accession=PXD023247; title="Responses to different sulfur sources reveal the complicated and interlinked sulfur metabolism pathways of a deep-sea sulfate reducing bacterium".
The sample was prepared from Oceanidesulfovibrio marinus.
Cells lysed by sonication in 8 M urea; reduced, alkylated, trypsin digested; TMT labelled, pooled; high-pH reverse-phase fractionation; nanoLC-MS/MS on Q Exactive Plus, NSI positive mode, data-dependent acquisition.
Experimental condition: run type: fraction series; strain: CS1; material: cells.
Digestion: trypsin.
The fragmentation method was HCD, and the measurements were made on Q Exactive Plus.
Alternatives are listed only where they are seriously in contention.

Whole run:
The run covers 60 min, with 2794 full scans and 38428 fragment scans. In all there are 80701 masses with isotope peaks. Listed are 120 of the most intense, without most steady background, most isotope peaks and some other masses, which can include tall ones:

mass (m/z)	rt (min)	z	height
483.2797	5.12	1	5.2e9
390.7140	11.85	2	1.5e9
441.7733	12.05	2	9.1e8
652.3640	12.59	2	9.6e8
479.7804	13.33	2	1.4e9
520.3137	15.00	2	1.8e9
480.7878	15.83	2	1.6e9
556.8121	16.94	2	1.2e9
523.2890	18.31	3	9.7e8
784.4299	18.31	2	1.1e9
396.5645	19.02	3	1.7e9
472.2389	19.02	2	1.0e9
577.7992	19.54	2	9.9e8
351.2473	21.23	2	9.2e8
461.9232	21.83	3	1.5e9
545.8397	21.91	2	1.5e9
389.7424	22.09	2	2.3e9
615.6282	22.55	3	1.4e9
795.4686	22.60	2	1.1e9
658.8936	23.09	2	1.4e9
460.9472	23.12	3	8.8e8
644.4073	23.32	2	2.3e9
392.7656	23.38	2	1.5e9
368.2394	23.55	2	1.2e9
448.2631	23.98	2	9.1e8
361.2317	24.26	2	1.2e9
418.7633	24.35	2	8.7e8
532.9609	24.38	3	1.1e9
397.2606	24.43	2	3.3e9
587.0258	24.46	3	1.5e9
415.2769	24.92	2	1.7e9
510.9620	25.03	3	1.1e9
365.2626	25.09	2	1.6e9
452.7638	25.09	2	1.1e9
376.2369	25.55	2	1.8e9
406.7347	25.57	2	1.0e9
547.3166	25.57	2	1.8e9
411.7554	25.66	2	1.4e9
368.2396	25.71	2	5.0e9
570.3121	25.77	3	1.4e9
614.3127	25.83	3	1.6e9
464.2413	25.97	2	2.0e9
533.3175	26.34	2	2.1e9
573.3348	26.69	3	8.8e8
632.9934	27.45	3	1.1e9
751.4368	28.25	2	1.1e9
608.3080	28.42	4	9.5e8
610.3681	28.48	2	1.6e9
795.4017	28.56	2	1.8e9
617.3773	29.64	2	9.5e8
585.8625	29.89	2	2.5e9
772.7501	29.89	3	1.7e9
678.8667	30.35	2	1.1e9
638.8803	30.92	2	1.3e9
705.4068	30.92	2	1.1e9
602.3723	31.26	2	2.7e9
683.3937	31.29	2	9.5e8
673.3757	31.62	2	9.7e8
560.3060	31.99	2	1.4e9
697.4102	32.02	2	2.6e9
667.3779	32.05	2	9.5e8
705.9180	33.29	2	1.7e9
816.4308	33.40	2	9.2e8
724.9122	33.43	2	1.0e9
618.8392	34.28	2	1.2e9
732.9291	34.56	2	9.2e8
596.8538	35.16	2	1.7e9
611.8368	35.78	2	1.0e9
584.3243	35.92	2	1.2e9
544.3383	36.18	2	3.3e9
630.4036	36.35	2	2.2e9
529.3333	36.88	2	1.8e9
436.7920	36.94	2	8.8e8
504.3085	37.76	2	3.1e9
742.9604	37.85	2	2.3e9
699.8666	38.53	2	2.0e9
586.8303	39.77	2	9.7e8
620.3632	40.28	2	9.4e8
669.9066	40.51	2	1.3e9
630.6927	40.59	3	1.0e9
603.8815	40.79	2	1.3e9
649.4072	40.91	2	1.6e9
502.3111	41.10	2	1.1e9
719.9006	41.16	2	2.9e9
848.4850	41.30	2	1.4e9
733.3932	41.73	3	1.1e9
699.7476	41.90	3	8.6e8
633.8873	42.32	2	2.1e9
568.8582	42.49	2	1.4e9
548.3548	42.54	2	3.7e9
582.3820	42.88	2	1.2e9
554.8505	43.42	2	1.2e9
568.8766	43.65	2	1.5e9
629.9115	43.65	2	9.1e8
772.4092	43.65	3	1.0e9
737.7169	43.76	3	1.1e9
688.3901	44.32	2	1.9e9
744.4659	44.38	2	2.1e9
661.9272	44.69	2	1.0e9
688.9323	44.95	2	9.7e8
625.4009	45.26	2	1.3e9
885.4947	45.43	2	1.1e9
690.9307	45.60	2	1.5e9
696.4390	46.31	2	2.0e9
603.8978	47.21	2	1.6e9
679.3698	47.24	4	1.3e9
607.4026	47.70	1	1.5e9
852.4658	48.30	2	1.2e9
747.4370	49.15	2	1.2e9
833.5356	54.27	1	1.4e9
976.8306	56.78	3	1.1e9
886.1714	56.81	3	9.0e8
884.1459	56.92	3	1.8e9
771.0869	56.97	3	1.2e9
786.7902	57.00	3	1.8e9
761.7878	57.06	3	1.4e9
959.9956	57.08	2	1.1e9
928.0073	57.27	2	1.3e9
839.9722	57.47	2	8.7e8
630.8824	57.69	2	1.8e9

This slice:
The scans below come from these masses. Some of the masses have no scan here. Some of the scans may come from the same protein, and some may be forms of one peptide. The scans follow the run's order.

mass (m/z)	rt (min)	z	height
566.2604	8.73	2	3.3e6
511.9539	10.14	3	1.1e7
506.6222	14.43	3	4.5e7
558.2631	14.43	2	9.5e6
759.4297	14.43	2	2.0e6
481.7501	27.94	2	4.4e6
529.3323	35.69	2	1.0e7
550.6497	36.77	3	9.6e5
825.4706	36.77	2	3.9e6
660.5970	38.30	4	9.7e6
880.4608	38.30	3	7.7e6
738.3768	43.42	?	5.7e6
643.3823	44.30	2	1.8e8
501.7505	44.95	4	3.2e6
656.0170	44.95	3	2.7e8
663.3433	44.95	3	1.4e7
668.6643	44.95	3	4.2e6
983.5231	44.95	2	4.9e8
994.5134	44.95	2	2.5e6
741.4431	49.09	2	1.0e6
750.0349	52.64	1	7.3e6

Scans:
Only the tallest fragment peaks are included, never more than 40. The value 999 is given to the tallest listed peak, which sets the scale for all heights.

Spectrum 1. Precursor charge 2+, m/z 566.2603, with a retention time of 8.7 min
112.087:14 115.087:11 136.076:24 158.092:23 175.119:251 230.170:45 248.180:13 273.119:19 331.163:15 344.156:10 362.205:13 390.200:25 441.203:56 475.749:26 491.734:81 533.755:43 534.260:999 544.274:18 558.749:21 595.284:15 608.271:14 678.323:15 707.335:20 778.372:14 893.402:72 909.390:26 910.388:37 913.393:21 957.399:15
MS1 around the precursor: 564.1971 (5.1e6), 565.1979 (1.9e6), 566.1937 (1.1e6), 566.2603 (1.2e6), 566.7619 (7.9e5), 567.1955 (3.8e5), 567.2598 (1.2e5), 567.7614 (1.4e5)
Rank 1: [+229.1629]-C[+57.0215]M[+15.9949]AYADR (confident)
Labelled peaks:
parent-CH4SO++: 534.260
y1: 175.119
b6-CH4SO: 893.402
cleaved tag: 230.170
b1: 390.200
imm Y: 136.076
y1-NH3: 158.092
b4-CH4SO: 707.335
y2-NH3: 273.119
b3-CH4SO: 544.274
y6-CH4SO: 678.323
y5: 595.284
b6: 957.399
b3: 608.271
b5-CH4SO: 778.372
imm R-NH3: 112.087
a1: 362.205
y3-NH3: 344.156

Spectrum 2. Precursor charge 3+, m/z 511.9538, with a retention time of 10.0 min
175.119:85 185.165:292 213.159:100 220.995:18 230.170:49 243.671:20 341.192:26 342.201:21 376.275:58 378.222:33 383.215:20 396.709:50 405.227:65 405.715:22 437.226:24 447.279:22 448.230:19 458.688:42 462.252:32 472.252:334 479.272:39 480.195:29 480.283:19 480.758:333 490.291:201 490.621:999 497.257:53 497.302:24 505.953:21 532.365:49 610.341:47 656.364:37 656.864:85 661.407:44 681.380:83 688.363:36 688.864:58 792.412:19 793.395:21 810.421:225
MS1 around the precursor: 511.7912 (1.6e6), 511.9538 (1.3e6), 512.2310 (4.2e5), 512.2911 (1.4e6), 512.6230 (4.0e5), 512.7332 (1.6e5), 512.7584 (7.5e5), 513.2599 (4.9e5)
Rank 1: [+229.1629]-QRPM[+15.9949]DEGVK[+229.1629] (tentative)
Labelled peaks:
parent-CH4SO+++: 490.621
y1: 376.275
y3: 532.365
cleaved tag: 230.170
y4: 661.407
b2-NH3: 497.302
b5++: 437.226
parent-H2O+++: 505.953

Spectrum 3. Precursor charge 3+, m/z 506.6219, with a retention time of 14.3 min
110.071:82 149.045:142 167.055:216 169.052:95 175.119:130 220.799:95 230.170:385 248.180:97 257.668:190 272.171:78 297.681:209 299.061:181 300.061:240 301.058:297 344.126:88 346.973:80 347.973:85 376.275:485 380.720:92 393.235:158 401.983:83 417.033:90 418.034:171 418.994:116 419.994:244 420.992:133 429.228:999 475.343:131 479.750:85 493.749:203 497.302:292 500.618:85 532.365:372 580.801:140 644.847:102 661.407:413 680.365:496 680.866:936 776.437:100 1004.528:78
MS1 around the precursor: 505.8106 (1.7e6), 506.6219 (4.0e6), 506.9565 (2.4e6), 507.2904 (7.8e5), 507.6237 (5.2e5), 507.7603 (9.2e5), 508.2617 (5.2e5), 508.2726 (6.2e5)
Rank 1: [+229.1629]-QRPMDEGVK[+229.1629] (confident)
Labelled peaks:
b5++: 429.228
y1: 376.275
y4: 661.407
cleaved tag: 230.170
y3: 532.365
b2-NH3: 497.302
b3-NH3++: 297.681
b6++: 493.749
b2++: 257.668
y2: 475.343
y5: 776.437
internal PMD: 344.126
parent-H2O+++: 500.618
y7: 1004.528

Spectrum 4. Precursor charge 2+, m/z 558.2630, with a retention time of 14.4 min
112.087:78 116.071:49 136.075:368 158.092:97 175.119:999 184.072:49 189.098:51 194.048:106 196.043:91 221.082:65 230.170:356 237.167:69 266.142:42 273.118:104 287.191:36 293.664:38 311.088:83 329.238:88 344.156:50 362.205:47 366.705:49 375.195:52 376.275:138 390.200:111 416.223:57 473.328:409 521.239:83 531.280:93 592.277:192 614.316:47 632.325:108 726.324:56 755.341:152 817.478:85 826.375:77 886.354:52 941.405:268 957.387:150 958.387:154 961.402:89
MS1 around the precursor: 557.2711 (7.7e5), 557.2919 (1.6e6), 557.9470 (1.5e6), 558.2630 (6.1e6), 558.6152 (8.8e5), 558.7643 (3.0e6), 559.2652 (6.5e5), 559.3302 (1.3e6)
Compared with scan 1, the neutral mass is about 15.99 Da lighter. Recurring here: scan 1's b1 and y1. Moved by the same mass: that scan's b3 to 592.277, b6 to 941.405.
Rank 1: [+229.1629]-C[+57.0215]MAYADR (confident)
Labelled peaks:
y1: 175.119
imm Y: 136.075
cleaved tag: 230.170
b6: 941.405
b3: 592.277
b4: 755.341
b1: 390.200
y2-NH3: 273.118
y1-NH3: 158.092
b2: 521.239
imm R-NH3: 112.087
b5: 826.375
y6: 726.324
y3-NH3: 344.156
a1: 362.205

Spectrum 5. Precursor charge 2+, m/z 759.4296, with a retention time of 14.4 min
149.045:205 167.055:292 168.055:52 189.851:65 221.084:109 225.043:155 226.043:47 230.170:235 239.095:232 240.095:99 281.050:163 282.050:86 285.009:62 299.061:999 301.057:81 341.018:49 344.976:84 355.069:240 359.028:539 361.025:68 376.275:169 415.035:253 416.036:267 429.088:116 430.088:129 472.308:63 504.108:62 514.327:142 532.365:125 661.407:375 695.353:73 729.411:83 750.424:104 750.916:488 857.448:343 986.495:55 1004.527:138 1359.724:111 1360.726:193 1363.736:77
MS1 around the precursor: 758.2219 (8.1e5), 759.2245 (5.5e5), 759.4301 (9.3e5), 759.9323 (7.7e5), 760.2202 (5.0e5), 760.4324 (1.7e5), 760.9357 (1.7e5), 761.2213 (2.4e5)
The same neutral mass as scan 3, in a different charge state and at about the same time. Recurring here: that scan's y1, y3, y4 and y7.
Rank 1: [+229.1629]-QRPMDEGVK[+229.1629] (fairly confident)
Labelled peaks:
parent-NH3++: 750.916
y4: 661.407
b5: 857.448
cleaved tag: 230.170
y1: 376.275
b2: 514.327
y7: 1004.527
y3: 532.365
parent-H2O++: 750.424
b6: 986.495

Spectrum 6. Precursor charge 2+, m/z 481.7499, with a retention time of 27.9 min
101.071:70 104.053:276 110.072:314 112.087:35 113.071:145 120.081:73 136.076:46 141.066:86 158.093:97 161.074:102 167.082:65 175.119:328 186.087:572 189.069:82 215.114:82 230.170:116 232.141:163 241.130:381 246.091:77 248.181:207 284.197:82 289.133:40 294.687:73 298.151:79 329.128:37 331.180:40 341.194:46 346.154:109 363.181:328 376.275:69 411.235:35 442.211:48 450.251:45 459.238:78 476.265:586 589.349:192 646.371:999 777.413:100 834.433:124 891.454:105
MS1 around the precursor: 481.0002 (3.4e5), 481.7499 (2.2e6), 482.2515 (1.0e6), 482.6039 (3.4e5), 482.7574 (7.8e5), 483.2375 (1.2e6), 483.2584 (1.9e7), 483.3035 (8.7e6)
Rank 1: AGGMGLIMGR (confident)
Labelled peaks:
y6: 646.371
y4: 476.265
b3: 186.087
y1: 175.119
y3: 363.181
imm M: 104.053
y5: 589.349
y2: 232.141
y8: 834.433
y3-NH3: 346.154
y9: 891.454
internal GM-CO: 161.074
y7: 777.413
a3: 158.093
y2-NH3: 215.114
internal GM: 189.069
internal GLI: 284.197
y4-NH3: 459.238
internal GGM: 246.091
a2: 101.071
imm R-NH3: 112.087

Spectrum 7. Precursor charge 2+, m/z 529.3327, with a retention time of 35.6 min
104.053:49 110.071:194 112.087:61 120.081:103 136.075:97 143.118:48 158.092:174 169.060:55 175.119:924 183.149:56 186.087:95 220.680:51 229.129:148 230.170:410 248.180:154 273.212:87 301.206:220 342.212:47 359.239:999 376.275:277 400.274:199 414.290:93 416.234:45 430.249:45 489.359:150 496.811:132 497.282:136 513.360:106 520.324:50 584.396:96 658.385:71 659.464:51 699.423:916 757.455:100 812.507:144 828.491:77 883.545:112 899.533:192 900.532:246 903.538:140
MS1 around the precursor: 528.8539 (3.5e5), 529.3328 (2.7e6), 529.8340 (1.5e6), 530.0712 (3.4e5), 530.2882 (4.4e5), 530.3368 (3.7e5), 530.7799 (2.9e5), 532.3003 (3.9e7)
Rank 1: [+229.1629]-AVLADLAR (confident)
Labelled peaks:
y3: 359.239
y1: 175.119
b5: 699.423
cleaved tag: 230.170
b1: 301.206
b2: 400.274
y1-NH3: 158.092
y2-NH3: 229.129
b6: 812.507
b7: 883.545
b3: 513.360
y7: 757.455
b4: 584.396
a1: 273.212
y6: 658.385
imm R-NH3: 112.087
parent-H2O++: 520.324
y3-NH3: 342.212

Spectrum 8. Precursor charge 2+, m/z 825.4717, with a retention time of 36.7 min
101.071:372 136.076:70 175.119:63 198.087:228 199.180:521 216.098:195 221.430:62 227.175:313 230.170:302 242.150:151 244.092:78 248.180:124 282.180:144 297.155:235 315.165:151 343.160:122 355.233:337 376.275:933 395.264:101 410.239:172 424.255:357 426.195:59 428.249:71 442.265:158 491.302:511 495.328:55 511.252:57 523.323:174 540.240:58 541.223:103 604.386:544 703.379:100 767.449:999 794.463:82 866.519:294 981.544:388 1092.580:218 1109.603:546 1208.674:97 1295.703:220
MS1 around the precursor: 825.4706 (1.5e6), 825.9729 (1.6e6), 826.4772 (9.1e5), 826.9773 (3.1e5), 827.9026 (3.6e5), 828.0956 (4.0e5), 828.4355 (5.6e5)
Rank 1: LIQSVQDVYLDK[+229.1629] (confident)
Labelled peaks:
y4: 767.449
y1: 376.275
y7: 1109.603
y3: 604.386
a2: 199.180
y2: 491.302
y6: 981.544
imm Q: 101.071
b4-H2O: 424.255
b3: 355.233
b2: 227.175
cleaved tag: 230.170
y5: 866.519
internal QSV-H2O: 297.155
internal QS-H2O: 198.087
y9: 1295.703
y7-NH3: 1092.580
internal QS: 216.098
b5-H2O: 523.323
b4: 442.265
internal IQ: 242.150
internal QSV: 315.165
internal VQD: 343.160
y10-H2O++: 703.379
y8: 1208.674
internal QD: 244.092
internal IQSV: 428.249
imm Y: 136.076

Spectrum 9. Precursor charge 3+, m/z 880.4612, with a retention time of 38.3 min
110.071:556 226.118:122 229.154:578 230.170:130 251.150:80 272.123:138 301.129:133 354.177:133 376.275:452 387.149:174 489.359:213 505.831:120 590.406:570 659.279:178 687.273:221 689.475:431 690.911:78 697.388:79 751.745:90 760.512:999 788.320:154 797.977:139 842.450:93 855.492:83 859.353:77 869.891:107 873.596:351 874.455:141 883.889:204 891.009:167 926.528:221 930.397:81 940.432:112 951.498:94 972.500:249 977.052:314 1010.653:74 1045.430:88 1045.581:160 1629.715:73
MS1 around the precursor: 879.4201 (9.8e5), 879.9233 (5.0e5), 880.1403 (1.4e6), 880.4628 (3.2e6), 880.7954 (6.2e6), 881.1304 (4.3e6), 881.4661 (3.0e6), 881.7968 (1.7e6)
Rank 1: DGVDYHTAADLTGQANHLAVTIK[+229.1629] (confident)
Labelled peaks:
y5: 760.512
y3: 590.406
imm H: 110.071
y1: 376.275
y4: 689.475
y6: 873.596
y17++: 977.052
b6: 687.273
y16++: 926.528
y2: 489.359
b17++: 883.889
a6: 659.279
b4: 387.149
y15++: 891.009
y18++: 1045.581
b7: 788.320
parent-H2O+++: 874.455
y13++: 797.977
b3: 272.123
internal YH: 301.129
cleaved tag: 230.170
y7++: 505.831
b18++: 940.432
b10: 1045.430
y14++: 855.492
b9: 930.397
internal HL: 251.150
y11++: 690.911
b8: 859.353
y7: 1010.653
b16: 1629.715

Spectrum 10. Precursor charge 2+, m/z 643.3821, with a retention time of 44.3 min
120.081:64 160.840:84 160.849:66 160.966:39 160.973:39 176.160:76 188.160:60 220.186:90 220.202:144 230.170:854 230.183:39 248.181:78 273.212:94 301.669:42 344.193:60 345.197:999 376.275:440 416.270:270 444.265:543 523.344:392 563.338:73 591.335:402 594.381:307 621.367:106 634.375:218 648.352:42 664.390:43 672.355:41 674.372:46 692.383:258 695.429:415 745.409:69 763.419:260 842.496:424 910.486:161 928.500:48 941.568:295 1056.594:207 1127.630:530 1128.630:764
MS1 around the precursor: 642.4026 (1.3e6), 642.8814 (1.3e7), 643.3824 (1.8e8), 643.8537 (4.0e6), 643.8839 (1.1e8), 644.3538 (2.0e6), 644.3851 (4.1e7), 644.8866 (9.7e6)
Rank 1: [+229.1629]-DVFTAFK[+229.1629] (confident)
Labelled peaks:
b1: 345.197
cleaved tag: 230.170
b2: 444.265
y1: 376.275
y5: 842.496
y4: 695.429
b3: 591.335
y2: 523.344
y3: 594.381
y6: 941.568
a2: 416.270
b5: 763.419
b4: 692.383
parent-H2O++: 634.375
b6: 910.486
a3: 563.338
b5-H2O: 745.409
imm F: 120.081
b4-H2O: 674.372
a4: 664.390

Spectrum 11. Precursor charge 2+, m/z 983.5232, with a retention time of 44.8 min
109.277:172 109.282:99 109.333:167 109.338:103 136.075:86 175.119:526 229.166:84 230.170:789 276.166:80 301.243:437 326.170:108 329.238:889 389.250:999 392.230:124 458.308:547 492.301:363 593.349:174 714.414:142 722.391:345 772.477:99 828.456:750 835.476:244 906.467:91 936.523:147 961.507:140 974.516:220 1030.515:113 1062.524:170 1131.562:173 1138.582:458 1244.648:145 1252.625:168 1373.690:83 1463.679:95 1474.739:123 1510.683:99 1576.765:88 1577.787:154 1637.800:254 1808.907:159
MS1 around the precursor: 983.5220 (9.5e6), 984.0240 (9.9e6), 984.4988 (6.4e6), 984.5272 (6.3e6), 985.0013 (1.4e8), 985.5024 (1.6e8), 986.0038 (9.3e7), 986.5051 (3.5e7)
Rank 1: [+229.1629]-VYTELTSDNPIDLTR (confident)
Labelled peaks:
y3: 389.250
b1: 329.238
cleaved tag: 230.170
y7: 828.456
y1: 175.119
b8: 1138.582
a1: 301.243
b2: 492.301
b4: 722.391
y14: 1637.800
b5: 835.476
parent-H2O++: 974.516
b3: 593.349
y10: 1131.562
b9: 1252.625
b12: 1577.787
b6: 936.523
y11: 1244.648
y6: 714.414
y13: 1474.739
y9: 1030.515
internal PID: 326.170
imm Y: 136.075
y12: 1373.690
y2: 276.166

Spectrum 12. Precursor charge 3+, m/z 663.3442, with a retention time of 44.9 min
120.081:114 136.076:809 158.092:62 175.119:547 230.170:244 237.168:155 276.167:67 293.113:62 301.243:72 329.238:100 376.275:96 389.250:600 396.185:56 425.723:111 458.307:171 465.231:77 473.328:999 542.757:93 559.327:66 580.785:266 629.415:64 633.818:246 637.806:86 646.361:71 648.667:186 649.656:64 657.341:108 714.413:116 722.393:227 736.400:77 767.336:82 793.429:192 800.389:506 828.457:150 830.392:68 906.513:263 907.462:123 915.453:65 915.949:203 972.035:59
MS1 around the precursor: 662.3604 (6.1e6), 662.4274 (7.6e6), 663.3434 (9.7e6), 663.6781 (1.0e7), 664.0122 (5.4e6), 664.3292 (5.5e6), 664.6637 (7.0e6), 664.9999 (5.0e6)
Relative to scan 11, the neutral mass is about 21.98 Da heavier. Shared peaks include scan 11's b1, b4, y1, y2, y3, y6 and y7.
Rank 1: [+229.1629]-VYTELTSDNPIDLTR + a sodium ion in place of a proton (+21.982 Da) (site open) (fairly confident)
Labelled peaks:
imm Y: 136.076
y3: 389.250
y1: 175.119
y11++: 633.818
cleaved tag: 230.170
b4: 722.393
y7: 828.457
y6: 714.413
parent-H2O+++: 657.341
b1: 329.238
a1: 301.243
y14++: 830.392
y2: 276.167
y1-NH3: 158.092

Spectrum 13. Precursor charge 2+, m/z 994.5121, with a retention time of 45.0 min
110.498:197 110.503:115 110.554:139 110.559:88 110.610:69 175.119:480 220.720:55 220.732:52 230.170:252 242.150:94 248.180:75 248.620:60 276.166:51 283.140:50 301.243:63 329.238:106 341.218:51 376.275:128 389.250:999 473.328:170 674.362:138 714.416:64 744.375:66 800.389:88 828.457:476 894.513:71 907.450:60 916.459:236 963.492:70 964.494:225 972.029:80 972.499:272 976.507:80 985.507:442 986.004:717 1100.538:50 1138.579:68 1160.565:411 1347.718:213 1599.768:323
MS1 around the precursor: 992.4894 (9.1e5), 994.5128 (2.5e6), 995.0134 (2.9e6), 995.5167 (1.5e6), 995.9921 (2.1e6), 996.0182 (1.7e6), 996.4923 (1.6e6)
The same neutral mass as scan 12, in a different charge state and at about the same time. A modification may sit on another residue here, which would move the fragments between the two sites. The peaks in common include scan 12's b1, y1, y2, y3, y6 and y7.
Rank 1: [+229.1629]-VYTELTSDNPIDLTR + a sodium ion in place of a proton (+21.982 Da) (site open) (fairly confident)
Labelled peaks:
y3: 389.250
parent-NH3++: 986.004
y1: 175.119
y7: 828.457
parent-H2O++: 985.507
b8: 1160.565
b12: 1599.768
cleaved tag: 230.170
b1: 329.238
b4: 744.375
y6: 714.416
a1: 301.243
y2: 276.166

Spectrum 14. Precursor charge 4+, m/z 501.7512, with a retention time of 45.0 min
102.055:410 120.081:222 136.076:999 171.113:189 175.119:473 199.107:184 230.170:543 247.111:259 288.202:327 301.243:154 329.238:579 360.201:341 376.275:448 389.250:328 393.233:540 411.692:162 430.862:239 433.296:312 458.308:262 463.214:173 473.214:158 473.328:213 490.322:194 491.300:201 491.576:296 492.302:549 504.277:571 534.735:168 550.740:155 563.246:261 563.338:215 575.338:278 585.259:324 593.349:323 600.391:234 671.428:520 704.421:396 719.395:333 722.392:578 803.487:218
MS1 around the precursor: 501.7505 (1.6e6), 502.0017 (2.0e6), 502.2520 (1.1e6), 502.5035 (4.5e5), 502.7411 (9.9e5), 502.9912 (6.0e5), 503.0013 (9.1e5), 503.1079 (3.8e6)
Compared with scan 11, this peptide measures about 37.94 Da heavier. Recurring here: that scan's b1, b2, b3, b4, y1 and y3.
Rank 1: [+229.1629]-VYTELTSDNPIDLTR with a calcium ion in place of two protons (+37.947 Da); the site is not settled (fairly confident)
Labelled peaks:
imm Y: 136.076
b1: 329.238
b4: 722.392
y4: 504.277
b2: 492.302
cleaved tag: 230.170
y1: 175.119
imm E: 102.055
y3: 389.250
y10++: 585.259
b3: 593.349
b3-H2O: 575.338
y9++: 534.735
a1: 301.243

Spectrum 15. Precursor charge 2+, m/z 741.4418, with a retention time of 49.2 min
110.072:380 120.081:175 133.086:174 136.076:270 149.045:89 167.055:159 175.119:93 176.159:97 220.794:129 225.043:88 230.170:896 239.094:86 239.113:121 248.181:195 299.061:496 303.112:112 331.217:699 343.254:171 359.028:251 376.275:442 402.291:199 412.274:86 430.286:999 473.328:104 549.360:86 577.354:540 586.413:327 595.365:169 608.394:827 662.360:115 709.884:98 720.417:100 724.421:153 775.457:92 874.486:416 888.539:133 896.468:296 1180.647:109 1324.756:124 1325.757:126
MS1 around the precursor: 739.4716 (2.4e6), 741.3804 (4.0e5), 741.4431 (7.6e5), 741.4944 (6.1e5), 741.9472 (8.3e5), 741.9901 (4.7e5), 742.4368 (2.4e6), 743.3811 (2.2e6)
Rank 1: unidentified

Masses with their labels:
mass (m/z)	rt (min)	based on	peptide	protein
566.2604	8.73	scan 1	[+229.1629]-C[+57.0215]M[+15.9949]AYADR	histidine kinase (A0A6P1ZHZ1)
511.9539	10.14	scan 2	[+229.1629]-QRPM[+15.9949]DEGVK[+229.1629] (uncertain)	fructose-bisphosphate aldolase (A0ABX6NJE4), if the peptide is right
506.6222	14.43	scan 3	[+229.1629]-QRPMDEGVK[+229.1629]	fructose-bisphosphate aldolase (A0ABX6NJE4)
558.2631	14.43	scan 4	[+229.1629]-C[+57.0215]MAYADR	histidine kinase (A0A6P1ZHZ1)
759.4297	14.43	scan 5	[+229.1629]-QRPMDEGVK[+229.1629]	fructose-bisphosphate aldolase (A0ABX6NJE4)
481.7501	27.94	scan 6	AGGMGLIMGR	fructose-bisphosphate aldolase (A0ABX6NJE4)
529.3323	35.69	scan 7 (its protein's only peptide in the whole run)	[+229.1629]-AVLADLAR	MinD/ParA family protein (A0A6P1ZBG2) (rests on one peptide)
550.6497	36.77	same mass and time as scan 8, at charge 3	LIQSVQDVYLDK[+229.1629]	fructose-bisphosphate aldolase (A0ABX6NJE4)
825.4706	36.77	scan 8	LIQSVQDVYLDK[+229.1629]	fructose-bisphosphate aldolase (A0ABX6NJE4)
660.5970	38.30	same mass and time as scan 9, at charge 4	DGVDYHTAADLTGQANHLAVTIK[+229.1629]	fructose-bisphosphate aldolase (A0ABX6NJE4)
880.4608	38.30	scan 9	DGVDYHTAADLTGQANHLAVTIK[+229.1629]	fructose-bisphosphate aldolase (A0ABX6NJE4)
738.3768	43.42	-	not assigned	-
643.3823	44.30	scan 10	[+229.1629]-DVFTAFK[+229.1629]	histidine kinase (A0A6P1ZHZ1)
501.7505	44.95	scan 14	[+229.1629]-VYTELTSDNPIDLTR with a calcium ion in place of two protons (+37.947 Da) (unlocalised)	fructose-bisphosphate aldolase (A0ABX6NJE4)
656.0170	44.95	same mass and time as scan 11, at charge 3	[+229.1629]-VYTELTSDNPIDLTR	fructose-bisphosphate aldolase (A0ABX6NJE4)
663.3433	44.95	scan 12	[+229.1629]-VYTELTSDNPIDLTR plus a sodium ion in place of a proton (+21.982 Da), site not determined	fructose-bisphosphate aldolase (A0ABX6NJE4)
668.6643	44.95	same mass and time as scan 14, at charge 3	[+229.1629]-VYTELTSDNPIDLTR with a calcium ion in place of two protons (+37.947 Da) (unlocalised)	fructose-bisphosphate aldolase (A0ABX6NJE4)
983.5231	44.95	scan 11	[+229.1629]-VYTELTSDNPIDLTR	fructose-bisphosphate aldolase (A0ABX6NJE4)
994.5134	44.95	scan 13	[+229.1629]-VYTELTSDNPIDLTR with a sodium ion in place of a proton (+21.982 Da); the site is not settled	fructose-bisphosphate aldolase (A0ABX6NJE4)
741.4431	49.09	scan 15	not assigned	-
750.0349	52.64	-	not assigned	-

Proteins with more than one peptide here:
- Scans 1, 4 and 10: 2 peptides of histidine kinase (DQK91_09885, A0A6P1ZHZ1). These scans cover residues 283-289 and 291-297 of its 403 residues.
- Scans 3, 5, 6, 8, 9, 11, 12, 13 and 14: 5 peptides of fructose-bisphosphate aldolase (E8L03_18205, A0ABX6NJE4). These scans cover residues 211-233, 260-274, 312-321 and 325-345 of its 350 residues. Scan 2 may belong here too.